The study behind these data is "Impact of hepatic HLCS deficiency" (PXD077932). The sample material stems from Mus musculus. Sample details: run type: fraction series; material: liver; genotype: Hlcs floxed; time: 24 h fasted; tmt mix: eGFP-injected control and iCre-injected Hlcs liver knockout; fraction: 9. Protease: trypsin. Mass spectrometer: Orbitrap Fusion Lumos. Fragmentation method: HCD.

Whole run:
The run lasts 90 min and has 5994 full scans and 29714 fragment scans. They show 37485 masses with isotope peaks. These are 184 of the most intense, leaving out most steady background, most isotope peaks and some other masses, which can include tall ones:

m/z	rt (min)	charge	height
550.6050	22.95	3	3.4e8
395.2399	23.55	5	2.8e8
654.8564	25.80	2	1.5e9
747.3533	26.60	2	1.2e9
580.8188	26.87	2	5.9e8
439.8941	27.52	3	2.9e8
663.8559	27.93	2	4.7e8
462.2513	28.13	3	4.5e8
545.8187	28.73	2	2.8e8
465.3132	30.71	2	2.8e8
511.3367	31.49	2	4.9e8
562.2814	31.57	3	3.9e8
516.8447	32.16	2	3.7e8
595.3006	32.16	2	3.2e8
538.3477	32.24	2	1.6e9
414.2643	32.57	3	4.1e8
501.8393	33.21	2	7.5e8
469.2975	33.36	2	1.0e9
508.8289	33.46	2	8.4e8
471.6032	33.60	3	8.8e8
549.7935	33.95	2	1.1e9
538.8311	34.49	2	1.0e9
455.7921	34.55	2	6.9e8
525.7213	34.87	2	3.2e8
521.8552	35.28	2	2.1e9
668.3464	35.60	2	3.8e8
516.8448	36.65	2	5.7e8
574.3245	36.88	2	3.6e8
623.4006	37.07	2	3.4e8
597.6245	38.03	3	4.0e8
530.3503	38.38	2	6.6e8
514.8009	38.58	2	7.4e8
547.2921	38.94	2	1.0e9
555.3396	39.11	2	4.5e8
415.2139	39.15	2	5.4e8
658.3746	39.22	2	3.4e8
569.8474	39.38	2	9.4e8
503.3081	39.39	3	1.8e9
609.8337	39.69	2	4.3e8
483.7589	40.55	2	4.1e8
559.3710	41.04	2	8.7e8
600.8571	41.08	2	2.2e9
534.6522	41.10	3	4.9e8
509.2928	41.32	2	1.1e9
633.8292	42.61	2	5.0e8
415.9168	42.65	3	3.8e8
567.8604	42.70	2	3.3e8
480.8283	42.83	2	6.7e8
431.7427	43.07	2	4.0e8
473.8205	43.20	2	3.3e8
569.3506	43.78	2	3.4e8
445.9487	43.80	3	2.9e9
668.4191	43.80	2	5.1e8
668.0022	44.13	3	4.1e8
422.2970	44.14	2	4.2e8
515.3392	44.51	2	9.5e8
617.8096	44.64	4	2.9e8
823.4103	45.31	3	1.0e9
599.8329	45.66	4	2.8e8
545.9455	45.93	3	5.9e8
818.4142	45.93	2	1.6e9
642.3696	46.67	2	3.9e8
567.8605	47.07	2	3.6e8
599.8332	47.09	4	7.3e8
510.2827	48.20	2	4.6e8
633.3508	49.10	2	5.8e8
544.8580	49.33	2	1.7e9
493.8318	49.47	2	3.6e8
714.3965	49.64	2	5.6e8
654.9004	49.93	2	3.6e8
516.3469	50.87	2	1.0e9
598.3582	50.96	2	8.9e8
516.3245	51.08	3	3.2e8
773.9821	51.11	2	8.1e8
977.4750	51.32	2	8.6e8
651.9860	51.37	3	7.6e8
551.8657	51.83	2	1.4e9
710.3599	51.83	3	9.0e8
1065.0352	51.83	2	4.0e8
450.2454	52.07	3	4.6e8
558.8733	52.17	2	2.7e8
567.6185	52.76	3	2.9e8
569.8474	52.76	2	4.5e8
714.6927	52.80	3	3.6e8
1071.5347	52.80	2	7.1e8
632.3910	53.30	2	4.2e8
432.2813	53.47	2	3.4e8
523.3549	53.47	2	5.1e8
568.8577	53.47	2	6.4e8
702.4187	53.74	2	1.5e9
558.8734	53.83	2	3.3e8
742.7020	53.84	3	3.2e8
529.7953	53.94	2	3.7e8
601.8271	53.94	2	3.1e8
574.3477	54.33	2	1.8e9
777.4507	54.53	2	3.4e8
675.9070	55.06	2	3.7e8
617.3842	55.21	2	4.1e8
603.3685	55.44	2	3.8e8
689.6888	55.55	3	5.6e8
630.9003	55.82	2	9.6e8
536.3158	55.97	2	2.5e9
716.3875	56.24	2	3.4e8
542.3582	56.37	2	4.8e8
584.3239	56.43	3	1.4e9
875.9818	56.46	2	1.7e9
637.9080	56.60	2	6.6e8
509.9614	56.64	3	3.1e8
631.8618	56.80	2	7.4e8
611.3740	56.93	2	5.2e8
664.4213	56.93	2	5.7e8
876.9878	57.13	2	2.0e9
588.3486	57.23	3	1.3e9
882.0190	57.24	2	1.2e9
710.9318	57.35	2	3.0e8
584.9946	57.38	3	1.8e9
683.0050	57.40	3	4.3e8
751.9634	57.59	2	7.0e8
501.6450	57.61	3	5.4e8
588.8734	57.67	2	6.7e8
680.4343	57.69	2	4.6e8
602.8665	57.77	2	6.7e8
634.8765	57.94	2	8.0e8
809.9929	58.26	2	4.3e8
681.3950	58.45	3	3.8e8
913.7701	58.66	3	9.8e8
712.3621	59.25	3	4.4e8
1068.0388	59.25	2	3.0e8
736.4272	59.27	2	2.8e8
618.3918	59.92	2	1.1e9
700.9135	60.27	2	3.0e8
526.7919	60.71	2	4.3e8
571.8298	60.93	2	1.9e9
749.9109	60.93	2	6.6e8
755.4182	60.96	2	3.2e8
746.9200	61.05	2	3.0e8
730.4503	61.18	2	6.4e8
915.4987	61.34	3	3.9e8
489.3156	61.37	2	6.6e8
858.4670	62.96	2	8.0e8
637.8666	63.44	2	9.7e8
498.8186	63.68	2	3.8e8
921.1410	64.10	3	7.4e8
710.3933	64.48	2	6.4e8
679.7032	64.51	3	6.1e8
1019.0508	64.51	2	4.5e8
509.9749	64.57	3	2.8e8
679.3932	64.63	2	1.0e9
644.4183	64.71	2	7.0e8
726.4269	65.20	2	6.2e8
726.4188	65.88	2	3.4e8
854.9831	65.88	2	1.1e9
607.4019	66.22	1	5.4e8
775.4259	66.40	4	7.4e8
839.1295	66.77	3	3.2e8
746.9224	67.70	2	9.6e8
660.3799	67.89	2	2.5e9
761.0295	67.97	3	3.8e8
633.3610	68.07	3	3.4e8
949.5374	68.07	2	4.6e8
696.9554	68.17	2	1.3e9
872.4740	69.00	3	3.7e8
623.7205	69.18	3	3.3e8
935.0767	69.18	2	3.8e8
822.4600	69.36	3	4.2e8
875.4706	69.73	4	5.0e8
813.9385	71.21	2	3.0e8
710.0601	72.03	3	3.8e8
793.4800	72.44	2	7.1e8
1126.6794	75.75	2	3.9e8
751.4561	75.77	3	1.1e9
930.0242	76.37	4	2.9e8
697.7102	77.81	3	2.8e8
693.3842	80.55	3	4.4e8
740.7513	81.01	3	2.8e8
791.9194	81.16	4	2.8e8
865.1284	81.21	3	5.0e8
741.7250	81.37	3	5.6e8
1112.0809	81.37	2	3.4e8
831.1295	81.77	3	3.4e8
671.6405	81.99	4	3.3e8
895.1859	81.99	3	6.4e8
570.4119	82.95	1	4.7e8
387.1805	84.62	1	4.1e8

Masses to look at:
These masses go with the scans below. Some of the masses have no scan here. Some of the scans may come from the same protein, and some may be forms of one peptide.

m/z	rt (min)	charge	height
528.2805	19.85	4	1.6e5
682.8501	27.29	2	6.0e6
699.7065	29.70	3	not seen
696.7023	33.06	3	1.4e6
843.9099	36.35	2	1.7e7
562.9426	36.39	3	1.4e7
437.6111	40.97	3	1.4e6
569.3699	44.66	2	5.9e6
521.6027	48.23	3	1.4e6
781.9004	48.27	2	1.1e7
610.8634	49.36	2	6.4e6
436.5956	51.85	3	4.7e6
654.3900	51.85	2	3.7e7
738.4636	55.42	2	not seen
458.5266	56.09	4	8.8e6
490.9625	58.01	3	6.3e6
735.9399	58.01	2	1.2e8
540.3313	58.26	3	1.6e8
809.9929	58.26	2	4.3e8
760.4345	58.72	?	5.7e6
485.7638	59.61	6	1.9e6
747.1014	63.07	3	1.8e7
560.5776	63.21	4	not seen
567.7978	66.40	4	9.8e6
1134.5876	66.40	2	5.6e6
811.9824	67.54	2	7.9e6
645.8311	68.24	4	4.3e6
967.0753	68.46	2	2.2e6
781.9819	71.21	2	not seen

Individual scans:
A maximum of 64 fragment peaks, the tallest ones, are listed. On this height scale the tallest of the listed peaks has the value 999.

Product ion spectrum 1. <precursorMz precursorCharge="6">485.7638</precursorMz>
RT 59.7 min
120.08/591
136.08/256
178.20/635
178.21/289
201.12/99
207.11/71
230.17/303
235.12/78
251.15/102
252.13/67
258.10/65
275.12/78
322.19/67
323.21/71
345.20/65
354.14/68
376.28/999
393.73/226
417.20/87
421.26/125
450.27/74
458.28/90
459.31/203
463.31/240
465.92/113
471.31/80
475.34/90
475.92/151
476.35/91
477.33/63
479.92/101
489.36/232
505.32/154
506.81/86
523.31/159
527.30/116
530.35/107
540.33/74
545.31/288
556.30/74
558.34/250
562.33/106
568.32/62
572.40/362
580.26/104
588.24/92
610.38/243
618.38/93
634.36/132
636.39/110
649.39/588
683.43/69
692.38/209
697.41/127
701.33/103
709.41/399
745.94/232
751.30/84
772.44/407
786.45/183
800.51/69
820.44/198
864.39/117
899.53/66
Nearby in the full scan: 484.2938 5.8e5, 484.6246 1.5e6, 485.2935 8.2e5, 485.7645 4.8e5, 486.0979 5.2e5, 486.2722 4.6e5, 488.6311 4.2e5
Match: LSFHTDYPALHHPPGVQLLHC(+57.02)IK(+229.16) - confident, 99%
From: Gamma-butyrobetaine dioxygenase (Bbox1, Q924Y0)
Assigned peaks: 120.08: Imm-F | 136.08: Imm-Y | 201.12: b2 | 230.17: intact tag | 252.13: internal PPG | 322.19: internal ALH | 354.14: internal HTD | 376.28: y1 | 393.73: y4++ | 450.27: y5++ | 489.36: y2 | 506.81: y6++ | 556.30: internal PALHH | 562.33: y7-NH3++ | 649.39: y3 | 697.41: y10++ | 701.33: b6 | 745.94: y11++ | 786.45: y4 | 864.39: b7 | 899.53: y5

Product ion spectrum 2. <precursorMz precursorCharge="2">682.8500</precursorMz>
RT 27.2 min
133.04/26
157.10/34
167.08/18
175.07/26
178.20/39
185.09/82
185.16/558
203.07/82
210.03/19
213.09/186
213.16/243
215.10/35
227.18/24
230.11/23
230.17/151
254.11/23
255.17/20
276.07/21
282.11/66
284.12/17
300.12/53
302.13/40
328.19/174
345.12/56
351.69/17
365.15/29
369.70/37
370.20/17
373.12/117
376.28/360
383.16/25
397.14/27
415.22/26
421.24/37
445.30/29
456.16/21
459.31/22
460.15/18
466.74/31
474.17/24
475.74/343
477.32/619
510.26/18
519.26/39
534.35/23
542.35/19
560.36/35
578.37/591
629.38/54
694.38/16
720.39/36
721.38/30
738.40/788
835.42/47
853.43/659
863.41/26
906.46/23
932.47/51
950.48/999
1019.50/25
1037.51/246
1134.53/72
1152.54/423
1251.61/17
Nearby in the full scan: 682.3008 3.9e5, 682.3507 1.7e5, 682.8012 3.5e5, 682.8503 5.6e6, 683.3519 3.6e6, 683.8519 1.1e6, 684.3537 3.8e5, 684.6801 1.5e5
Match: LVDSPDC(+57.02)TTK(+229.16) - confident, 99%
From: Plasma kallikrein (Klkb1, P26262)
Assigned peaks: 133.04: Imm-C(cam) | 157.10: internal SP-CO | 167.08: internal SP-H2O | 175.07: internal DS-CO | 185.09: internal SP | 185.16: a2 | 203.07: internal DS | 213.09: internal PD | 213.16: b2 | 215.10: internal VD | 230.17: intact tag | 276.07: internal DC(+57.02) | 282.11: internal DSP-H2O | 284.12: internal VDS-H2O | 300.12: internal DSP | 302.13: internal VDS | 328.19: b3 | 373.12: internal PDC(+57.02) | 376.28: y1 | 415.22: b4 | 459.31: y2-H2O | 460.15: internal SPDC(+57.02) | 466.74: y6-H2O++ | 474.17: internal PDC(+57.02)T | 475.74: y6++ | 477.32: y2 | 510.26: y7-H2O++ | 519.26: y7++ | 560.36: y3-H2O | 578.37: y3 | 720.39: y4-H2O | 721.38: y4-NH3 | 738.40: y4 | 835.42: y5-H2O | 853.43: y5 | 932.47: y6-H2O | 950.48: y6 | 1019.50: y7-H2O | 1037.51: y7 | 1134.53: y8-H2O | 1152.54: y8 | 1251.61: y9

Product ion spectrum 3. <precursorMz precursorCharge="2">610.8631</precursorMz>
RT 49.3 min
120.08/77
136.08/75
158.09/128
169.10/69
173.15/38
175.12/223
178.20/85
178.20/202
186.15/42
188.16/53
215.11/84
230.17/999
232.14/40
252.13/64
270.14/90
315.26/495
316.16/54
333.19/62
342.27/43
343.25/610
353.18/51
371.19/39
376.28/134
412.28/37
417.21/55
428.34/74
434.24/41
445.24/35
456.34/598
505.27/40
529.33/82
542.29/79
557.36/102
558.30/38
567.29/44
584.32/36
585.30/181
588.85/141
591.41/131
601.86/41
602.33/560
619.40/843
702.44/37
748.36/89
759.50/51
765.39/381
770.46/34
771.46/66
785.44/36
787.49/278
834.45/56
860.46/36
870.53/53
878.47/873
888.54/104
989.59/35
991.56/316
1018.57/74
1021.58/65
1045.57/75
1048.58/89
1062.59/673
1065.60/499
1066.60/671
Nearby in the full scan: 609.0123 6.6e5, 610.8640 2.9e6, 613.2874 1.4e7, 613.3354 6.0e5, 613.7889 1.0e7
Match: (+229.16)-ILYPATTGR - confident, 99%
From: Peroxiredoxin-6 (Prdx6, O08709)
Assigned peaks: 136.08: Imm-Y | 158.09: y1-NH3 | 169.10: internal PA | 175.12: y1 | 215.11: y2-NH3 | 230.17: intact tag | 232.14: y2 | 252.13: internal PAT-H2O | 270.14: internal PAT | 315.26: a1 | 316.16: y3-NH3 | 333.19: y3 | 343.25: b1 | 371.19: internal PATT | 417.21: y4-NH3 | 428.34: a2 | 434.24: y4 | 445.24: internal LYPA | 456.34: b2 | 505.27: y5 | 584.32: y6-H2O | 585.30: y6-NH3 | 591.41: a3 | 601.86: precursor-H2O++ | 602.33: y6 | 619.40: b3 | 748.36: y7-NH3 | 759.50: a5 | 765.39: y7 | 787.49: b5 | 860.46: y8-H2O | 870.53: b6-H2O | 878.47: y8 | 888.54: b6 | 989.59: b7

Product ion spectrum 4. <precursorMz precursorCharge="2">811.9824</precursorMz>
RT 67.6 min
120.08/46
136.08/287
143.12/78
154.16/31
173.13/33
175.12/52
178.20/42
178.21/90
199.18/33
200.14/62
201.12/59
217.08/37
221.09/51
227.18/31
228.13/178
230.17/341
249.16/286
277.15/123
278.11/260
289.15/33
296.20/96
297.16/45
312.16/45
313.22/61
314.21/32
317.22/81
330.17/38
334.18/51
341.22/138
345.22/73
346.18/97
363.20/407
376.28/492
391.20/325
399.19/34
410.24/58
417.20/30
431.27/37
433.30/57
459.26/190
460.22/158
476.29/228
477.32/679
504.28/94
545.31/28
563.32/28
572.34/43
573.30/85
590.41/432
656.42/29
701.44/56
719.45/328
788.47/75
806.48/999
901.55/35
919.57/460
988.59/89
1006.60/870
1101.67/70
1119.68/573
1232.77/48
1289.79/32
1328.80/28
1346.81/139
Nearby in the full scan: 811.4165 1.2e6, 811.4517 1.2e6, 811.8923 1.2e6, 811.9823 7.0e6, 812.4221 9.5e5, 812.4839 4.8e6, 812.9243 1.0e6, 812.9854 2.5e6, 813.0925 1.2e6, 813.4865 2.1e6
Match: IYGGILSLSEITK(+229.16) - confident, 99%
From: Plasma kallikrein (Klkb1, P26262)
Assigned peaks: 136.08: Imm-Y | 173.13: internal LS-CO | 199.18: internal IL-CO | 201.12: internal LS | 217.08: internal SE | 221.09: internal YG | 227.18: internal IL | 228.13: internal GGI | 230.17: intact tag | 249.16: a2 | 277.15: b2 | 278.11: internal YGG | 296.20: internal ILS-H2O | 312.16: internal LSE-H2O | 314.21: internal ILS | 330.17: internal LSE | 334.18: b3 | 341.22: internal GGIL | 363.20: a4 | 376.28: y1 | 391.20: b4 | 417.20: internal SLSE | 476.29: a5 | 477.32: y2 | 504.28: b5 | 590.41: y3 | 701.44: y4-H2O | 719.45: y4 | 788.47: y5-H2O | 806.48: y5 | 901.55: y6-H2O | 919.57: y6 | 988.59: y7-H2O | 1006.60: y7 | 1101.67: y8-H2O | 1119.68: y8 | 1232.77: y9 | 1289.79: y10 | 1328.80: y11-H2O | 1346.81: y11

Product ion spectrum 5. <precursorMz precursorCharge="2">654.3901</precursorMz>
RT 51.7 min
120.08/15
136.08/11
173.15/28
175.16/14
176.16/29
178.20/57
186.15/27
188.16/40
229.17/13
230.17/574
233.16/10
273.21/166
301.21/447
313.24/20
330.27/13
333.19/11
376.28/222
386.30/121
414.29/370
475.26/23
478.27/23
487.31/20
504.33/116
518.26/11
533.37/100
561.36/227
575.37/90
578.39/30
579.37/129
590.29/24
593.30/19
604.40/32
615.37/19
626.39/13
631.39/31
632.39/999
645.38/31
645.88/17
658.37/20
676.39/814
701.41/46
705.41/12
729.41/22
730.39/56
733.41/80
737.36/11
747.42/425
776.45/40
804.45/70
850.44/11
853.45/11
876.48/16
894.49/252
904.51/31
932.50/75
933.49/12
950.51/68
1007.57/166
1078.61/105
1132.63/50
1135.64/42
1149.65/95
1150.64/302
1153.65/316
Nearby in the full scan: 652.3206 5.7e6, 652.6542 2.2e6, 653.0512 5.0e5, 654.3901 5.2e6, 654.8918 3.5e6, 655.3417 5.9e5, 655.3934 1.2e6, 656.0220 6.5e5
Match: (+229.16)-ALFN(+0.98)GAQK(+229.16) - confident, 99%
From: Protein transport protein Sec61 subunit alpha isoform 1 (Sec61a1, P61620) (or a close relative)
Assigned peaks: 120.08: Imm-F | 230.17: intact tag | 273.21: a1 | 301.21: b1 | 376.28: y1 | 386.30: a2 | 414.29: b2 | 487.31: y2-NH3 | 504.33: y2 | 533.37: a3 | 561.36: b3 | 575.37: y3 | 615.37: y4-NH3 | 632.39: y4 | 645.38: precursor-H2O++ | 645.88: precursor-NH3++ | 658.37: b4-H2O | 676.39: b4 | 705.41: a5 | 730.39: y5-NH3 | 733.41: b5 | 747.42: y5 | 776.45: a6 | 804.45: b6 | 894.49: y6 | 904.51: a7 | 932.50: b7 | 1007.57: y7

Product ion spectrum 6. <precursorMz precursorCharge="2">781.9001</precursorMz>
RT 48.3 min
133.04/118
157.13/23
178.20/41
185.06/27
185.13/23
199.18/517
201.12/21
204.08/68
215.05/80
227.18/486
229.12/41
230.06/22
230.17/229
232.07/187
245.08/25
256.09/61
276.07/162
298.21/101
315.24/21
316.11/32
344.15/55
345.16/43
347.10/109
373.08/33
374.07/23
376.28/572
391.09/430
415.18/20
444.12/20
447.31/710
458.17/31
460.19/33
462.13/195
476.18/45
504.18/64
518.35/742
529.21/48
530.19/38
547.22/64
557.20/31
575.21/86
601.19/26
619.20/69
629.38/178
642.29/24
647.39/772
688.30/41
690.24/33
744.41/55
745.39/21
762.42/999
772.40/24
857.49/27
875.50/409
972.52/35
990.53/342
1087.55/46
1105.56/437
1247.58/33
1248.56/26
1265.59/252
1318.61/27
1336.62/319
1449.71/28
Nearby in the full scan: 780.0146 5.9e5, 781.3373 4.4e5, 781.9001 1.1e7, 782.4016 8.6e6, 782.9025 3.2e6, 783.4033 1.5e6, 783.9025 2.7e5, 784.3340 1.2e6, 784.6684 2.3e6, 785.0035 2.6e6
Match: ILAC(+57.02)DDLDEAAK(+229.16) - confident, 99%
From: Succinate--CoA ligase [ADP-forming] subunit beta, mitochondrial (Sucla2, Q9Z2I9)
Assigned peaks: 133.04: Imm-C(cam) | 157.13: internal LA-CO | 185.13: internal LA | 199.18: a2 | 201.12: internal DL-CO | 204.08: internal AC(+57.02)-CO | 227.18: b2 | 229.12: internal DL | 230.17: intact tag | 232.07: internal AC(+57.02) | 245.08: internal DE | 276.07: internal C(+57.02)D | 298.21: b3 | 316.11: internal DEA | 344.15: internal DDL | 345.16: internal LAC(+57.02) | 347.10: internal AC(+57.02)D | 376.28: y1 | 391.09: internal C(+57.02)DD | 447.31: y2 | 460.19: internal LAC(+57.02)D | 462.13: internal AC(+57.02)DD | 504.18: internal C(+57.02)DDL | 518.35: y3 | 629.38: y4-H2O | 647.39: y4 | 688.30: b6 | 744.41: y5-H2O | 745.39: y5-NH3 | 762.42: y5 | 857.49: y6-H2O | 875.50: y6 | 972.52: y7-H2O | 990.53: y7 | 1087.55: y8-H2O | 1105.56: y8 | 1247.58: y9-H2O | 1248.56: y9-NH3 | 1265.59: y9 | 1318.61: y10-H2O | 1336.62: y10 | 1449.71: y11

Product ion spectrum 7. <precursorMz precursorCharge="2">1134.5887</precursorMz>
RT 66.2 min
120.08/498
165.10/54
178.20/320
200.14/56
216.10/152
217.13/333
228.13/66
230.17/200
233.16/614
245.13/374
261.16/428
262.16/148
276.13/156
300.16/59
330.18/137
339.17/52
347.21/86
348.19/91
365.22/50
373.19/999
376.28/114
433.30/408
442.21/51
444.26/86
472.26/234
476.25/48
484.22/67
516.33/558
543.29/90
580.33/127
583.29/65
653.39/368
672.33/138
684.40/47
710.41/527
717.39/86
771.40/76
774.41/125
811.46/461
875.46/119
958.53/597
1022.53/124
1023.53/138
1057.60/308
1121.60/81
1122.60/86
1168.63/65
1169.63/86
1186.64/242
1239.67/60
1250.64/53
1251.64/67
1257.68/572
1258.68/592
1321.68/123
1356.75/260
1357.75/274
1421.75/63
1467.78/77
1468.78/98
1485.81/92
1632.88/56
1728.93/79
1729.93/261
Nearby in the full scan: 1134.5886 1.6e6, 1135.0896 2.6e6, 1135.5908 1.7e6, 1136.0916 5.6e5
Match: FLSQPFQVAEVFTGHM(+15.99)GK(+229.16) - confident, 99%
From: ATP synthase F(1) complex catalytic subunit beta, mitochondrial (Atp5f1b, P56480)
Assigned peaks: 120.08: Imm-F | 230.17: intact tag | 233.16: a2 | 261.16: b2 | 300.16: internal VAE | 330.18: b3-H2O | 348.19: b3 | 373.19: internal QPF | 376.28: y1 | 433.30: y2 | 472.26: internal PFQV | 476.25: b4 | 516.33: y3-CH4SO | 543.29: internal PFQVA | 580.33: y3 | 653.39: y4-CH4SO | 672.33: internal PFQVAE | 710.41: y5-CH4SO | 717.39: y4 | 774.41: y5 | 811.46: y6-CH4SO | 875.46: y6 | 958.53: y7-CH4SO | 1022.53: y7 | 1023.53: y7 M+1 | 1057.60: y8-CH4SO | 1121.60: y8 | 1122.60: y8 M+1 | 1186.64: y9-CH4SO | 1250.64: y9 | 1251.64: y9 M+1 | 1257.68: y10-CH4SO | 1258.68: y10-CH4SO M+1 | 1321.68: y10 | 1356.75: y11-CH4SO | 1357.75: y11-CH4SO M+1 | 1728.93: y14-CH4SO

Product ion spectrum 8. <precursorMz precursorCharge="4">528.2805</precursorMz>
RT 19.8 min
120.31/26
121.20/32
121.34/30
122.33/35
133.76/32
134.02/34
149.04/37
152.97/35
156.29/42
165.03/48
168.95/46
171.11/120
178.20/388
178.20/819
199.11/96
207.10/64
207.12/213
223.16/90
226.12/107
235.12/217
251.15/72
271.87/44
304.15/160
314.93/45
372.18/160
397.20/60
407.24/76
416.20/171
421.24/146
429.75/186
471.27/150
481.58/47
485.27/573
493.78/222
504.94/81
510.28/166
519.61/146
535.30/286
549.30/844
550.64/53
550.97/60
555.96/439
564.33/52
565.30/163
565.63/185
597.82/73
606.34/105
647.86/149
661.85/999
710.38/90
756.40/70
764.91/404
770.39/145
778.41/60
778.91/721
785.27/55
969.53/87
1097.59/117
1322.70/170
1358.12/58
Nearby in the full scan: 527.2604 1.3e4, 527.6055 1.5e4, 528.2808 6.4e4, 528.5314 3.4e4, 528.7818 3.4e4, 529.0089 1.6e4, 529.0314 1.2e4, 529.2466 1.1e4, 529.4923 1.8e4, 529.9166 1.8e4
Match: (+229.16)-RPTEQQQPQPHHIPTS - confident, 99%
From: LIM and SH3 domain protein 1 (Lasp1, Q61792)
Assigned peaks: 171.11: internal PT-CO | 199.11: internal PT | 207.10: y2 | 207.12: internal PH-CO | 223.16: internal HI-CO | 226.12: internal QP | 235.12: internal PH | 251.15: internal HI | 304.15: y3 | 372.18: internal PHH | 421.24: b5++ | 485.27: b6++ | 519.61: b11+++ | 549.30: b7++ | 565.30: b12+++ | 565.63: b12+++ M+1 | 597.82: b8++ | 661.85: b9++ | 710.38: b10++ | 770.39: y7-H2O | 778.91: b11++ | 969.53: b6 | 1097.59: b7 | 1322.70: b9

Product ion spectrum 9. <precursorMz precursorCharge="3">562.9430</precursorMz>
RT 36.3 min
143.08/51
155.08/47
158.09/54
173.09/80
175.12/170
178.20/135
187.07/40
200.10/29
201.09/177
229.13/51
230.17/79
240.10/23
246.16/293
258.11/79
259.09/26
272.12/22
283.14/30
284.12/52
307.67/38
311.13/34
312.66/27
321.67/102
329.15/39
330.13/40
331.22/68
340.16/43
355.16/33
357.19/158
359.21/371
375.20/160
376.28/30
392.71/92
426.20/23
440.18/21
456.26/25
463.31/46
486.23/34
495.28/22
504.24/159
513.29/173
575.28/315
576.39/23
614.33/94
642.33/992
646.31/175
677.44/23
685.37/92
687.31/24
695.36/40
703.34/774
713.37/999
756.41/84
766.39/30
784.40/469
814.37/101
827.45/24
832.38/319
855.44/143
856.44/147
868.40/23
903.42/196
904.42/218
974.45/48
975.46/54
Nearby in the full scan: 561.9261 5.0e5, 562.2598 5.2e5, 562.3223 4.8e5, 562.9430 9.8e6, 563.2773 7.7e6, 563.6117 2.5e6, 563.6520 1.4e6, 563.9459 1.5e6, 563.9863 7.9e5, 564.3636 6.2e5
Match: (+229.16)-EPGEAAAEGAAEEAR - confident, 99%
From: Golgi resident protein GCP60 (Acbd3, Q8BMP6)
Assigned peaks: 143.08: internal AA | 155.08: internal PG | 158.09: y1-NH3 | 173.09: internal EA-CO | 175.12: y1 | 187.07: internal GE | 200.10: internal GAA | 201.09: internal EA | 229.13: y2-NH3 | 230.17: intact tag | 240.10: internal GEA-H2O | 246.16: y2 | 258.11: internal GEA | 259.09: internal EE | 272.12: internal EAA | 284.12: internal PGE | 329.15: internal GEAA | 330.13: internal AEE | 331.22: a1 | 355.16: internal PGEA | 357.19: y3-H2O | 359.21: b1 | 375.20: y3 | 426.20: internal PGEAA | 456.26: b2 | 486.23: y4-H2O | 495.28: b3-H2O | 504.24: y4 | 513.29: b3 | 575.28: y5 | 614.33: a4 | 642.33: b4 | 646.31: y6 | 685.37: a5 | 695.36: b5-H2O | 703.34: y7 | 713.37: b5 | 756.41: a6 | 766.39: b6-H2O | 784.40: b6 | 814.37: y8-H2O | 827.45: a7 | 832.38: y8 | 855.44: b7 | 856.44: b7 M+1 | 903.42: y9 | 904.42: y9 M+1 | 974.45: y10 | 975.46: y10 M+1

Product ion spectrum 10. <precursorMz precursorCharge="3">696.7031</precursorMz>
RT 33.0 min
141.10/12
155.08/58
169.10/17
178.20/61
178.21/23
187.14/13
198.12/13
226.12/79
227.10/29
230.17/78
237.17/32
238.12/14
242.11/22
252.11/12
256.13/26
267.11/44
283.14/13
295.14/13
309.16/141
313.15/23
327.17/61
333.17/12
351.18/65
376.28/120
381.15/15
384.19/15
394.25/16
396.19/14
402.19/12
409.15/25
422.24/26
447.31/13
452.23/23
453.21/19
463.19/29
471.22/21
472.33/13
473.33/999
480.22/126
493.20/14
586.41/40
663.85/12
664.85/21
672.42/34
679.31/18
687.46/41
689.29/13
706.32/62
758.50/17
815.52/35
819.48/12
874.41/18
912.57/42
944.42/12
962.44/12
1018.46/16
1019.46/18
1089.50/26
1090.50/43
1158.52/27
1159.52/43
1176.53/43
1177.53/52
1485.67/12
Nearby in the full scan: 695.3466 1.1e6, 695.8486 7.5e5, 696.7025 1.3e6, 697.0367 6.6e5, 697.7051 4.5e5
Match: VNHEPEPASGASPGATIPK(+229.16) - confident, 99%
From: Myc box-dependent-interacting protein 1 (Bin1, O08539)
Assigned peaks: 141.10: internal PA-CO | 155.08: internal PG | 169.10: internal PA | 226.12: internal PGA | 227.10: internal EP | 230.17: intact tag | 237.17: y2++ | 238.12: internal PAS-H2O | 242.11: internal SPG | 252.11: internal NH | 256.13: internal PAS | 267.11: internal HE | 313.15: internal PASG | 327.17: internal PGAT | 333.17: b3-H2O | 351.18: b3 | 376.28: y1 | 381.15: internal NHE | 384.19: internal PASGA | 402.19: b7++ | 452.23: a4 | 463.19: b4-NH3 | 471.22: internal PASGAS | 473.33: y2 | 480.22: b4 | 493.20: internal HEPE | 586.41: y3 | 687.46: y4 | 689.29: b6-NH3 | 706.32: b6 | 758.50: y5 | 815.52: y6 | 874.41: b8 | 912.57: y7 | 1018.46: b10 | 1019.46: b10 M+1 | 1089.50: b11 | 1158.52: b12-H2O | 1176.53: b12 | 1177.53: b12 M+1 | 1485.67: b16-NH3

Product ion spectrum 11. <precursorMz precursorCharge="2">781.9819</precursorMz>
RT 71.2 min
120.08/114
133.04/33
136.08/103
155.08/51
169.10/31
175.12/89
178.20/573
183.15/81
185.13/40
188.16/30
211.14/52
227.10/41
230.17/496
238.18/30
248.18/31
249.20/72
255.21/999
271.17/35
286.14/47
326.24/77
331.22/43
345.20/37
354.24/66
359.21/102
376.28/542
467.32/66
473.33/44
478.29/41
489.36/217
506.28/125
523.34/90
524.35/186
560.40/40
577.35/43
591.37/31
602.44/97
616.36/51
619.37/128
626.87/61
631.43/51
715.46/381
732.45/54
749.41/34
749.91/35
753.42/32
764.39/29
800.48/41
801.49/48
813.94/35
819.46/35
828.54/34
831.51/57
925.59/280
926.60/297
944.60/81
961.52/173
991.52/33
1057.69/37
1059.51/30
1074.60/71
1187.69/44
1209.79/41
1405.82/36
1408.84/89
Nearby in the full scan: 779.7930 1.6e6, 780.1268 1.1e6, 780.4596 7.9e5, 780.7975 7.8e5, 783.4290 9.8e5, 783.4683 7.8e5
Match: (+229.16)-EFIINDILK(+229.16) - confident, 99%
From: Vacuolar protein sorting 13D (Vps13d, B1ART2)
Assigned peaks: 120.08: Imm-F | 230.17: intact tag | 331.22: a1 | 359.21: b1 | 376.28: y1 | 478.29: a2 | 489.36: y2 | 506.28: b2 | 591.37: a3 | 602.44: y3 | 619.37: b3 | 732.45: b4 | 831.51: y5 | 926.60: y6-H2O | 944.60: y6 | 961.52: b6 | 1057.69: y7 | 1074.60: b7 | 1187.69: b8

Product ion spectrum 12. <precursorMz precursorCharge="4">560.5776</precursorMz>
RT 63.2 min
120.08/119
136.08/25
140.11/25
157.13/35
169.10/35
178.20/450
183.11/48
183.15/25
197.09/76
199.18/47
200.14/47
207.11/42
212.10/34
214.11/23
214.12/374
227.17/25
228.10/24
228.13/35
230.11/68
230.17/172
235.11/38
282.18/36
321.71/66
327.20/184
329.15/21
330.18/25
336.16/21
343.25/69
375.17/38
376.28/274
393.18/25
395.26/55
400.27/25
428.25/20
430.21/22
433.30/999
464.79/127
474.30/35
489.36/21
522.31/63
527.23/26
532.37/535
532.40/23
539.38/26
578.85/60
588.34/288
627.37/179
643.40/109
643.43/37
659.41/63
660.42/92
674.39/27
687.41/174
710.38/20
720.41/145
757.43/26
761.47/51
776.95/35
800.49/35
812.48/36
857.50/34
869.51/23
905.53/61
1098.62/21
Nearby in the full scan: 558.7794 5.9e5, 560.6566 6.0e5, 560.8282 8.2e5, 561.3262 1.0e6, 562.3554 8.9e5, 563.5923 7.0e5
Match: (+229.16)-IMNVIGEPIDERGPIK(+229.16) - confident, 99%
From: ATP synthase F(1) complex catalytic subunit beta, mitochondrial (Atp5f1b, P56480)
Assigned peaks: 230.17: intact tag | 327.20: internal NVI | 343.25: b1 | 376.28: y1 | 400.27: y5++ | 464.79: y6++ | 474.30: b2 | 489.36: y2 | 522.31: y7++ | 578.85: y8++ | 588.34: b3 | 627.37: y9++ | 643.43: y4 | 659.41: a4 | 687.41: b4 | 720.41: y11++ | 776.95: y12++ | 800.49: b5 | 857.50: b6

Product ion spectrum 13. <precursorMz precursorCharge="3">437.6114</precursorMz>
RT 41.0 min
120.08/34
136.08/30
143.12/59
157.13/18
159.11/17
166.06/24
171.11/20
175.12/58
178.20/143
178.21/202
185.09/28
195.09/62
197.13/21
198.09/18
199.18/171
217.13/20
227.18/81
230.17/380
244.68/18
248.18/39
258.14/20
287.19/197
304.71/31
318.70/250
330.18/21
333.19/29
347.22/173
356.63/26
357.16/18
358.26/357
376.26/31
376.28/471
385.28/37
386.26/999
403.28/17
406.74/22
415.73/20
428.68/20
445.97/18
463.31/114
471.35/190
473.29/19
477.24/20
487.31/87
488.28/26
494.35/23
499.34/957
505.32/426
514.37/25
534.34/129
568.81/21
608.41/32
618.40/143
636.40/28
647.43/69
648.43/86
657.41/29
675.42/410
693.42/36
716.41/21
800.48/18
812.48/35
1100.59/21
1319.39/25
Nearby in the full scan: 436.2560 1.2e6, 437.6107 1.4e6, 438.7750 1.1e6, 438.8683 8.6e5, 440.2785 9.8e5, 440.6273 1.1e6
Match: (+229.16)-GVIHGLEK(+229.16) - confident, 99%
From: Stabilin-2 (Stab2, Q8R4U0)
Assigned peaks: 143.12: internal GL-CO | 171.11: internal GL | 195.09: internal HG | 230.17: intact tag | 287.19: b1 | 318.70: b4++ | 347.22: b5++ | 358.26: a2 | 376.28: y1 | 386.26: b2 | 406.74: y5++ | 471.35: a3 | 487.31: y2-H2O | 499.34: b3 | 505.32: y2 | 608.41: a4 | 618.40: y3 | 636.40: b4 | 657.41: y4-H2O | 675.42: y4 | 693.42: b5 | 812.48: y5

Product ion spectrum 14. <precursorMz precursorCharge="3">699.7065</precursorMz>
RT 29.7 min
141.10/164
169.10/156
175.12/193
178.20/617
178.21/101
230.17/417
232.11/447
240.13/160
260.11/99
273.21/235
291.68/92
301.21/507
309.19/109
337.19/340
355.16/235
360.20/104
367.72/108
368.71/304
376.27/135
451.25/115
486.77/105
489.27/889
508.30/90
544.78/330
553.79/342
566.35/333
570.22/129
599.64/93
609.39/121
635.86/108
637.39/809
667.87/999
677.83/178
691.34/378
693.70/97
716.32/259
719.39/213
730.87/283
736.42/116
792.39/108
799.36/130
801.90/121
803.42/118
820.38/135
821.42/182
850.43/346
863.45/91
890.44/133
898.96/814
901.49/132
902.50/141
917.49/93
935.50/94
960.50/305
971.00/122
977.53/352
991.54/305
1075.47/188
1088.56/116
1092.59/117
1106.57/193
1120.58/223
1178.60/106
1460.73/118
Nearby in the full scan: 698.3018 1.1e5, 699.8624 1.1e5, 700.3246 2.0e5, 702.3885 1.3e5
Match: (+229.16)-APPAAPAADEPGSPGGPPRR - confident, 99%
From: Isoform 2 of NHS-like protein 3 (Nhsl3, A2A7S8-2)
Assigned peaks: 141.10: internal PA-CO | 169.10: internal PA | 175.12: y1 | 230.17: intact tag | 240.13: internal PAA | 273.21: a1 | 291.68: y5++ | 301.21: b1 | 337.19: internal PPAA | 355.16: internal PAAD | 360.20: y7-NH3++ | 368.71: y7++ | 489.27: y10++ | 508.30: y4-NH3 | 544.78: y11-H2O++ | 553.79: y11++ | 566.35: b4 | 599.64: y19+++ | 609.39: a5 | 637.39: b5 | 693.70: precursor-H2O+++ | 719.39: y7-NH3 | 730.87: y15++ | 736.42: y7 | 801.90: y17++ | 850.43: y18++ | 863.45: y9-NH3 | 890.44: y19-NH3++ | 898.96: y19++ | 960.50: y10-NH3 | 977.53: y10 | 991.54: b9 | 1088.56: y11-H2O | 1092.59: a10 | 1106.57: y11 | 1120.58: b10 | 1460.73: y15

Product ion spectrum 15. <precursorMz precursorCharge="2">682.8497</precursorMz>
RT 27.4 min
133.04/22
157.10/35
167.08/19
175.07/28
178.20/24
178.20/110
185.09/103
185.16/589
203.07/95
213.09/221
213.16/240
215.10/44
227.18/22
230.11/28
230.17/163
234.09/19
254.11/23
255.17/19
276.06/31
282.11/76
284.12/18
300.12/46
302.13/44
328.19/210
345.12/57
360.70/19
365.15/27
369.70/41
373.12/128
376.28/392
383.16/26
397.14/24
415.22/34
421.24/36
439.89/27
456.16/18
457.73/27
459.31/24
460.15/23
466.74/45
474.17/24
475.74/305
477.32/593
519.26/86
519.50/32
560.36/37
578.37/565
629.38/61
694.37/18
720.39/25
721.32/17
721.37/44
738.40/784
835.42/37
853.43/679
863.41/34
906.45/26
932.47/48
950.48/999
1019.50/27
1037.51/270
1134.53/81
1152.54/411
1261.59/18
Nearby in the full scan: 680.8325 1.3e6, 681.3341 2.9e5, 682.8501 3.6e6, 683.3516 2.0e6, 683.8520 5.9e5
The same precursor as scan 2 and at about the same time. Recurring here: that scan's y3, y4, y5, y6, y6++, y7, y7++ and y8.
Match: LVDSPDC(+57.02)TTK(+229.16) - confident, 99%
From: Plasma kallikrein (Klkb1, P26262)
Assigned peaks: 133.04: Imm-C(cam) | 157.10: internal SP-CO | 167.08: internal SP-H2O | 175.07: internal DS-CO | 185.09: internal SP | 185.16: a2 | 203.07: internal DS | 213.09: internal PD | 213.16: b2 | 215.10: internal VD | 230.17: intact tag | 276.06: internal DC(+57.02) | 282.11: internal DSP-H2O | 284.12: internal VDS-H2O | 300.12: internal DSP | 302.13: internal VDS | 328.19: b3 | 373.12: internal PDC(+57.02) | 376.28: y1 | 415.22: b4 | 459.31: y2-H2O | 460.15: internal SPDC(+57.02) | 466.74: y6-H2O++ | 474.17: internal PDC(+57.02)T | 475.74: y6++ | 477.32: y2 | 519.26: y7++ | 560.36: y3-H2O | 578.37: y3 | 720.39: y4-H2O | 721.37: y4-NH3 | 738.40: y4 | 835.42: y5-H2O | 853.43: y5 | 932.47: y6-H2O | 950.48: y6 | 1019.50: y7-H2O | 1037.51: y7 | 1134.53: y8-H2O | 1152.54: y8

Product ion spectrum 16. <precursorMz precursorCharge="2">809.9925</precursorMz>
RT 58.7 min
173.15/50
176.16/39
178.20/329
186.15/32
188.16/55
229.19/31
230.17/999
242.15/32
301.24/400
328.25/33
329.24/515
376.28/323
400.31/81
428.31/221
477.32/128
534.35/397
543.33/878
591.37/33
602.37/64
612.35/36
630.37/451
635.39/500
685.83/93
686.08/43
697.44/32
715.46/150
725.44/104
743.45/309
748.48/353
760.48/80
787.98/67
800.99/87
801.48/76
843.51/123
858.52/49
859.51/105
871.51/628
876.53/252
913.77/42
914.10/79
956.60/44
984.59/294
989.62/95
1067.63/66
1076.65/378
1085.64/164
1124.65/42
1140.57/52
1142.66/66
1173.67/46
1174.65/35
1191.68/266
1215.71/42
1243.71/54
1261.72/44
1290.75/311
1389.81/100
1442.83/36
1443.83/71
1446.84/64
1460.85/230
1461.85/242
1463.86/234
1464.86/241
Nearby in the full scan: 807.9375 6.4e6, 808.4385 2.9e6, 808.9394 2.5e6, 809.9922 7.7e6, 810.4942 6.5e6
Match: (+229.16)-VVDSLQLTGTK(+229.16) - confident, 99%
From: Peroxiredoxin-6 (Prdx6, O08709)
Assigned peaks: 230.17: intact tag | 242.15: internal LQ | 301.24: a1 | 329.24: b1 | 376.28: y1 | 400.31: a2 | 428.31: b2 | 477.32: y2 | 534.35: y3 | 543.33: b3 | 602.37: a4 | 612.35: b4-H2O | 630.37: b4 | 635.39: y4 | 715.46: a5 | 725.44: b5-H2O | 743.45: b5 | 748.48: y5 | 800.99: precursor-H2O++ | 801.48: precursor-NH3++ | 843.51: a6 | 858.52: y6-H2O | 859.51: y6-NH3 | 871.51: b6 | 876.53: y6 | 956.60: a7 | 984.59: b7 | 989.62: y7 | 1067.63: b8-H2O | 1076.65: y8 | 1085.64: b8 | 1124.65: b9-H2O | 1142.66: b9 | 1173.67: y9-H2O | 1174.65: y9-NH3 | 1191.68: y9 | 1215.71: a10 | 1243.71: b10 | 1290.75: y10

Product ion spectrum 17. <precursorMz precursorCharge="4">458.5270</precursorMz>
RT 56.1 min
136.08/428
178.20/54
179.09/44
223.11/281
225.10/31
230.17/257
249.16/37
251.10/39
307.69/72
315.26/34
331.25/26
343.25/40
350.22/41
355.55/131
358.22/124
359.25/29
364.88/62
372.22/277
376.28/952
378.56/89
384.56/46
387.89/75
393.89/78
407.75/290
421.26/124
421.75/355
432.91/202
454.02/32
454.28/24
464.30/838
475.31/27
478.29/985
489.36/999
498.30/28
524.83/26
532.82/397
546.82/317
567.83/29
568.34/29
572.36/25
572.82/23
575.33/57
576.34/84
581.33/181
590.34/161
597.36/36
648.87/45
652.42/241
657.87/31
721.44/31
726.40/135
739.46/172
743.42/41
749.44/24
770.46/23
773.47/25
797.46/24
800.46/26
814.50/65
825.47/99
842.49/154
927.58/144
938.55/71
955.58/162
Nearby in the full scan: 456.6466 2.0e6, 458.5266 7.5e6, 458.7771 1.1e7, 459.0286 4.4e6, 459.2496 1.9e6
Match: (+229.16)-IDREVLHSYLK(+229.16) - confident, 99%
From: Mitochondrial-processing peptidase subunit alpha (Pmpca, Q9DC61)
Assigned peaks: 136.08: Imm-Y | 223.11: internal SY-CO | 225.10: internal HS | 230.17: intact tag | 251.10: internal SY | 307.69: b3++ | 315.26: a1 | 343.25: b1 | 350.22: internal VLH | 359.25: y1-NH3 | 364.88: b7+++ | 372.22: b4++ | 376.28: y1 | 393.89: b8+++ | 421.75: b5++ | 454.02: precursor-H2O++++ | 454.28: precursor-NH3++++ | 478.29: b6++ | 489.36: y2 | 498.30: internal REVL | 546.82: b7++ | 581.33: b8-H2O++ | 590.34: b8++ | 597.36: b3-NH3 | 652.42: y3 | 721.44: y4-H2O | 726.40: b4-NH3 | 739.46: y4 | 743.42: b4 | 814.50: a5 | 825.47: b5-NH3 | 842.49: b5 | 927.58: a6 | 938.55: b6-NH3 | 955.58: b6

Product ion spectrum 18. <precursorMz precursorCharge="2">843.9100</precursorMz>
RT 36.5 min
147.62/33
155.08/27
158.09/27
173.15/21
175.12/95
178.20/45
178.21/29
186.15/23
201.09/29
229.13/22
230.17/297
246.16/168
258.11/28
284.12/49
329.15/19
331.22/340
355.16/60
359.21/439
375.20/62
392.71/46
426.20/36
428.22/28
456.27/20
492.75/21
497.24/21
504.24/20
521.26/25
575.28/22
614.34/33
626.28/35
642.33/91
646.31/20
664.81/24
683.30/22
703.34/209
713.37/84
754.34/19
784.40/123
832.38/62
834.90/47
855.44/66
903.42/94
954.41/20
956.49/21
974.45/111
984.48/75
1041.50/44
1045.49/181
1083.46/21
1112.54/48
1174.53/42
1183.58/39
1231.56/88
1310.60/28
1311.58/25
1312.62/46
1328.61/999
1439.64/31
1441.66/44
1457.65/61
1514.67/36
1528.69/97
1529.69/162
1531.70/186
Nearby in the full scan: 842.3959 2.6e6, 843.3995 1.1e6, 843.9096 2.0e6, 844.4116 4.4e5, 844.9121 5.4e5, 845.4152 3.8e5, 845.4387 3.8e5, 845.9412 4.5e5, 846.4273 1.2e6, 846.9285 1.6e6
Same neutral mass as scan 9, in a different charge state and at about the same time. Shared peaks include scan 9's y3, y4, y5, y6, y7, y8, y9 and y10.
Match: (+229.16)-EPGEAAAEGAAEEAR - confident, 99%
From: Golgi resident protein GCP60 (Acbd3, Q8BMP6)
Assigned peaks: 155.08: internal PG | 158.09: y1-NH3 | 175.12: y1 | 201.09: internal EA | 229.13: y2-NH3 | 230.17: intact tag | 246.16: y2 | 258.11: internal GEA | 284.12: internal PGE | 329.15: internal GEAA | 331.22: a1 | 355.16: internal PGEA | 359.21: b1 | 375.20: y3 | 426.20: internal PGEAA | 456.27: b2 | 497.24: internal PGEAAA | 504.24: y4 | 575.28: y5 | 614.34: a4 | 642.33: b4 | 646.31: y6 | 664.81: y14++ | 703.34: y7 | 713.37: b5 | 784.40: b6 | 832.38: y8 | 834.90: precursor-H2O++ | 855.44: b7 | 903.42: y9 | 956.49: a8 | 974.45: y10 | 984.48: b8 | 1041.50: b9 | 1045.49: y11 | 1112.54: b10 | 1174.53: y12 | 1183.58: b11 | 1231.56: y13 | 1310.60: y14-H2O | 1311.58: y14-NH3 | 1312.62: b12 | 1328.61: y14 | 1441.66: b13

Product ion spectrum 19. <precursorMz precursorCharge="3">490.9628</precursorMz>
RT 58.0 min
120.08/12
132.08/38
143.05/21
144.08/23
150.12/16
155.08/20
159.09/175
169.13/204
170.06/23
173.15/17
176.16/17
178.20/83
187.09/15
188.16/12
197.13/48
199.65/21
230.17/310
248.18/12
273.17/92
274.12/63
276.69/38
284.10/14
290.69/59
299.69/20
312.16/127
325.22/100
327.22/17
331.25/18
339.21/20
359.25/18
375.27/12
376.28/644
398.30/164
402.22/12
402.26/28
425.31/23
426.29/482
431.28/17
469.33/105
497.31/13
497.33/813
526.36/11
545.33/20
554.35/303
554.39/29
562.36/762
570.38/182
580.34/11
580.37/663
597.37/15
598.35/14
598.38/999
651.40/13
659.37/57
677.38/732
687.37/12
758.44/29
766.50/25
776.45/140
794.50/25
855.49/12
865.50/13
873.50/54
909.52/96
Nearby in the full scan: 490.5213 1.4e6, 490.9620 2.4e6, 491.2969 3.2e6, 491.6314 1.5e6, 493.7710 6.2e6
Match: (+229.16)-PVATPVDWK(+229.16) - confident, 99%
From: Peroxiredoxin-6 (Prdx6, O08709)
Assigned peaks: 159.09: Imm-W | 169.13: internal PV-CO | 197.13: internal PV | 230.17: intact tag | 273.17: y2-NH3++ | 312.16: internal PVD | 327.22: b1 | 359.25: y1-NH3 | 376.28: y1 | 398.30: a2 | 426.29: b2 | 469.33: a3 | 497.33: b3 | 545.33: y2-NH3 | 562.36: y2 | 570.38: a4 | 580.37: b4-H2O | 598.38: b4 | 659.37: y3-H2O | 677.38: y3 | 758.44: y4-H2O | 766.50: a6 | 776.45: y4 | 794.50: b6 | 855.49: y5-H2O | 873.50: y5 | 909.52: b7

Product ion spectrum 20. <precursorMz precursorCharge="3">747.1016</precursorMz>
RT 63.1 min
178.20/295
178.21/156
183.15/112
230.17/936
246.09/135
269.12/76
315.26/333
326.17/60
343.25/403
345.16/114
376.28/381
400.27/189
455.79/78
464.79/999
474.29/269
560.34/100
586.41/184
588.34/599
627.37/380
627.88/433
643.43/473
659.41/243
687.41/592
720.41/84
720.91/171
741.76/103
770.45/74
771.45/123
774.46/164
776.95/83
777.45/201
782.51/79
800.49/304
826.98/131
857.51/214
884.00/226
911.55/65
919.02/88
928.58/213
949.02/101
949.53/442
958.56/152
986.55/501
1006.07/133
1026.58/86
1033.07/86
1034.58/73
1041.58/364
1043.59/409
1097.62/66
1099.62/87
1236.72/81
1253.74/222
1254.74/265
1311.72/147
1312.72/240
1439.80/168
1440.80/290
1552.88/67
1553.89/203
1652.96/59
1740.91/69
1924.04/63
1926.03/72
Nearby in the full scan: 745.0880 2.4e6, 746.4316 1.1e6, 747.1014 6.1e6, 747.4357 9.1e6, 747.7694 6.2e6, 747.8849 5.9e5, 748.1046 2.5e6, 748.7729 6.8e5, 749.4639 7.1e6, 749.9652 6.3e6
The same neutral mass as scan 12, in a different charge state and at about the same time. The peaks in common include that scan's b6, y1, y4, y5++, y6++, y9++, y11++ and y12++.
Match: (+229.16)-IMNVIGEPIDERGPIK(+229.16) - confident, 99%
From: ATP synthase F(1) complex catalytic subunit beta, mitochondrial (Atp5f1b, P56480)
Assigned peaks: 230.17: intact tag | 246.09: internal MN | 315.26: a1 | 326.17: internal PID | 343.25: b1 | 345.16: internal MNV | 376.28: y1 | 400.27: y5++ | 455.79: y6-H2O++ | 464.79: y6++ | 474.29: b2 | 560.34: a3 | 586.41: y3 | 588.34: b3 | 627.37: y9++ | 627.88: y9++ M+1 | 643.43: y4 | 659.41: a4 | 687.41: b4 | 720.41: y11++ | 776.95: y12++ | 782.51: y5-NH3 | 800.49: b5 | 857.51: b6 | 911.55: y6-NH3 | 928.58: y6 | 949.02: y15++ | 958.56: a7 | 986.55: b7 | 1026.58: y7-NH3 | 1236.72: y9-NH3 | 1253.74: y9 | 1254.74: y9 M+1 | 1311.72: b10 | 1439.80: y11 | 1440.80: y11 M+1 | 1552.88: y12

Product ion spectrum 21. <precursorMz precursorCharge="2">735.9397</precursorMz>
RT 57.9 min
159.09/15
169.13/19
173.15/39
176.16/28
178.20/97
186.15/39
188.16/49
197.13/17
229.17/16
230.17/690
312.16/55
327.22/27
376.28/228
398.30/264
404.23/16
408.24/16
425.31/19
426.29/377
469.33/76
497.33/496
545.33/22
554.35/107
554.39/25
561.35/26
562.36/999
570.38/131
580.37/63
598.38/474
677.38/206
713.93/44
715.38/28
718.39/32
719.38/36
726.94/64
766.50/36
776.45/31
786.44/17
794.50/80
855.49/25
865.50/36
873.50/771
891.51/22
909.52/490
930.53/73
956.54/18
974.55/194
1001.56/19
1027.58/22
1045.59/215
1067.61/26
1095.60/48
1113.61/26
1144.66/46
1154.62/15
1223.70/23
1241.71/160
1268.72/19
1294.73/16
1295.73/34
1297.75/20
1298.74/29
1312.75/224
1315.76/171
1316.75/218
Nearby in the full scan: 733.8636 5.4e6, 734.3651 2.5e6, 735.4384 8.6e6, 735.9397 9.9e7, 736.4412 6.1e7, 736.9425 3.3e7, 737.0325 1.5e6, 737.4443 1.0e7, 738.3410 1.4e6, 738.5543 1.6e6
The same neutral mass as scan 19, in a different charge state and at about the same time. Shared peaks include scan 19's b4, b6, b7, y1, y2, y3, y4 and y5.
Match: (+229.16)-PVATPVDWK(+229.16) - confident, 99%
From: Peroxiredoxin-6 (Prdx6, O08709)
Assigned peaks: 159.09: Imm-W | 169.13: internal PV-CO | 197.13: internal PV | 230.17: intact tag | 312.16: internal PVD | 327.22: b1 | 376.28: y1 | 398.30: a2 | 426.29: b2 | 469.33: a3 | 497.33: b3 | 545.33: y2-NH3 | 562.36: y2 | 570.38: a4 | 580.37: b4-H2O | 598.38: b4 | 677.38: y3 | 726.94: precursor-H2O++ | 766.50: a6 | 776.45: y4 | 794.50: b6 | 855.49: y5-H2O | 873.50: y5 | 891.51: b7-H2O | 909.52: b7 | 956.54: y6-H2O | 974.55: y6 | 1027.58: y7-H2O | 1045.59: y7 | 1067.61: a8 | 1095.60: b8 | 1144.66: y8

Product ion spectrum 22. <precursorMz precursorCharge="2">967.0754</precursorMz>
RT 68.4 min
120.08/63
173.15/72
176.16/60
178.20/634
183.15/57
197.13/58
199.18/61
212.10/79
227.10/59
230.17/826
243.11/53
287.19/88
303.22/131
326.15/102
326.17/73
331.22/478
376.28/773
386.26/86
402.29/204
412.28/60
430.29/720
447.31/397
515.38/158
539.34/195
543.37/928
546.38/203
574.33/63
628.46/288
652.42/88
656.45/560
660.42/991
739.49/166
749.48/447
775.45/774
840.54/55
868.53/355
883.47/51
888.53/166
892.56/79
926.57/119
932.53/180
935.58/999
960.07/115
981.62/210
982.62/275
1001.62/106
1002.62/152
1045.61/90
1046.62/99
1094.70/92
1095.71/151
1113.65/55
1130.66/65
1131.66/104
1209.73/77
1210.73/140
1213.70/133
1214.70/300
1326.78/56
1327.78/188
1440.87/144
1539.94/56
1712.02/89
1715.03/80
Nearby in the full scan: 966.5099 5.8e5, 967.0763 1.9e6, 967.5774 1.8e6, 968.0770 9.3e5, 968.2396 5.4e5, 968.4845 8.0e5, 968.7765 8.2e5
Match: (+229.16)-TVLIM(+15.99)ELIN(+0.98)NVAK(+229.16) - confident, 98%
From: ATP synthase F(1) complex catalytic subunit beta, mitochondrial (Atp5f1b, P56480)
Assigned peaks: 230.17: intact tag | 303.22: a1 | 331.22: b1 | 376.28: y1 | 402.29: a2 | 412.28: b2-H2O | 430.29: b2 | 447.31: y2 | 515.38: a3 | 543.37: b3 | 546.38: y3 | 628.46: a4 | 656.45: b4 | 660.42: y4 | 739.49: b5-CH4SO | 775.45: y5 | 868.53: b6-CH4SO | 888.53: y6 | 932.53: b6 | 981.62: b7-CH4SO | 1001.62: y7 | 1045.61: b7 | 1046.62: b7 M+1 | 1094.70: b8-CH4SO | 1130.66: y8 | 1209.73: b9-CH4SO | 1213.70: y9-CH4SO | 1326.78: y10-CH4SO

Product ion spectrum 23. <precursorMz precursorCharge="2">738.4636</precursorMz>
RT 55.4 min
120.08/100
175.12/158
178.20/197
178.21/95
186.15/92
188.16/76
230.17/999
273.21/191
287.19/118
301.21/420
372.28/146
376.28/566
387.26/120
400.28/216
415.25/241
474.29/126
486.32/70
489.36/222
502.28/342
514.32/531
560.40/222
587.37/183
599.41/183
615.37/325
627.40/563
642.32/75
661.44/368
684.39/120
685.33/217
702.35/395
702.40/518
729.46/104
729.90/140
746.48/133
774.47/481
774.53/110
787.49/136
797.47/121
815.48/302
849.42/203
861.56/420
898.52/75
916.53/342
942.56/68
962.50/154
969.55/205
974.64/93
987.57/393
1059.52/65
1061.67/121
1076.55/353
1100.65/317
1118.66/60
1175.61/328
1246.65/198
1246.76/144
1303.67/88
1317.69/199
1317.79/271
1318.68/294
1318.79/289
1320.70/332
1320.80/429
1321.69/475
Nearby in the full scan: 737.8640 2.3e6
Match: (+229.16)-GQSISITAIK(+229.16) - confident, 99%
From: Complement component C7 (C7, D3YXF5)
Assigned peaks: 230.17: intact tag | 287.19: b1 | 376.28: y1 | 387.26: a2 | 415.25: b2 | 474.29: a3 | 489.36: y2 | 502.28: b3 | 560.40: y3 | 587.37: a4 | 615.37: b4 | 661.44: y4 | 684.39: b5-H2O | 702.40: b5 | 729.46: precursor-H2O++ | 774.53: y5 | 787.49: a6 | 797.47: b6-H2O | 815.48: b6 | 861.56: y6 | 898.52: b7-H2O | 916.53: b7 | 969.55: b8-H2O | 974.64: y7 | 987.57: b8 | 1061.67: y8 | 1100.65: b9

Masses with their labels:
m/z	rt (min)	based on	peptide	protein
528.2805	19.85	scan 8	(+229.16)-RPTEQQQPQPHHIPTS	Lasp1
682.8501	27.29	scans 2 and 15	LVDSPDC(+57.02)TTK(+229.16)	Klkb1
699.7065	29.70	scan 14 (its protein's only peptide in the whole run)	(+229.16)-APPAAPAADEPGSPGGPPRR	Nhsl3 (rests on one peptide)
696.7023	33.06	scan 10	VNHEPEPASGASPGATIPK(+229.16)	Bin1
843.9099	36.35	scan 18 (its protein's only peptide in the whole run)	(+229.16)-EPGEAAAEGAAEEAR	Acbd3 (rests on one peptide)
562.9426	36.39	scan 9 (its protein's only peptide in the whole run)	(+229.16)-EPGEAAAEGAAEEAR	Acbd3 (rests on one peptide)
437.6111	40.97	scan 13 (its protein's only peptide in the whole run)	(+229.16)-GVIHGLEK(+229.16)	Stab2 (rests on one peptide)
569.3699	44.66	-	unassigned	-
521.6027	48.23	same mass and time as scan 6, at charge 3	ILAC(+57.02)DDLDEAAK(+229.16)	Sucla2
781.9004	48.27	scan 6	ILAC(+57.02)DDLDEAAK(+229.16)	Sucla2
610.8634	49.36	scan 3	(+229.16)-ILYPATTGR	Prdx6
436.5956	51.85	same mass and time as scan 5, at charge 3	(+229.16)-ALFN(+0.98)GAQK(+229.16)	Sec61a1 (or a close relative)
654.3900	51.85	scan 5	(+229.16)-ALFN(+0.98)GAQK(+229.16)	Sec61a1 (or a close relative)
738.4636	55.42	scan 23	(+229.16)-GQSISITAIK(+229.16)	C7
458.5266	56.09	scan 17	(+229.16)-IDREVLHSYLK(+229.16)	Pmpca
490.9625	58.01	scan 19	(+229.16)-PVATPVDWK(+229.16)	Prdx6
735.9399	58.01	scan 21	(+229.16)-PVATPVDWK(+229.16)	Prdx6
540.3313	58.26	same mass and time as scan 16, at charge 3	(+229.16)-VVDSLQLTGTK(+229.16)	Prdx6
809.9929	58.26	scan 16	(+229.16)-VVDSLQLTGTK(+229.16)	Prdx6
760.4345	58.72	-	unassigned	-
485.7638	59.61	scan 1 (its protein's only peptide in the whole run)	LSFHTDYPALHHPPGVQLLHC(+57.02)IK(+229.16)	Bbox1 (rests on one peptide)
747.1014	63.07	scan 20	(+229.16)-IMNVIGEPIDERGPIK(+229.16)	Atp5f1b
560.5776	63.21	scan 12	(+229.16)-IMNVIGEPIDERGPIK(+229.16)	Atp5f1b
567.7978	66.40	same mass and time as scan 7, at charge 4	FLSQPFQVAEVFTGHM(+15.99)GK(+229.16)	Atp5f1b
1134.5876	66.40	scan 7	FLSQPFQVAEVFTGHM(+15.99)GK(+229.16)	Atp5f1b
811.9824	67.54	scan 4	IYGGILSLSEITK(+229.16)	Klkb1
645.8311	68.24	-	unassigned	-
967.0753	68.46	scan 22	(+229.16)-TVLIM(+15.99)ELIN(+0.98)NVAK(+229.16)	Atp5f1b
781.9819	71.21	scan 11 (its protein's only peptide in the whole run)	(+229.16)-EFIINDILK(+229.16)	Vps13d (rests on one peptide)

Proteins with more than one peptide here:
- Scans 2, 4 and 15: 2 peptides of Plasma kallikrein (Klkb1, P26262). These scans cover residues 377-386 and 447-459 of its 638 residues.
- Scans 3, 16, 19 and 21: 3 peptides of Peroxiredoxin-6 (Prdx6, O08709). These scans cover residues 147-155 and 163-182 of its 224 residues.
- Scans 7, 12, 20 and 22: 3 peptides of ATP synthase F(1) complex catalytic subunit beta, mitochondrial (Atp5f1b, P56480). These scans cover residues 144-159, 213-225 and 463-480 of its 529 residues.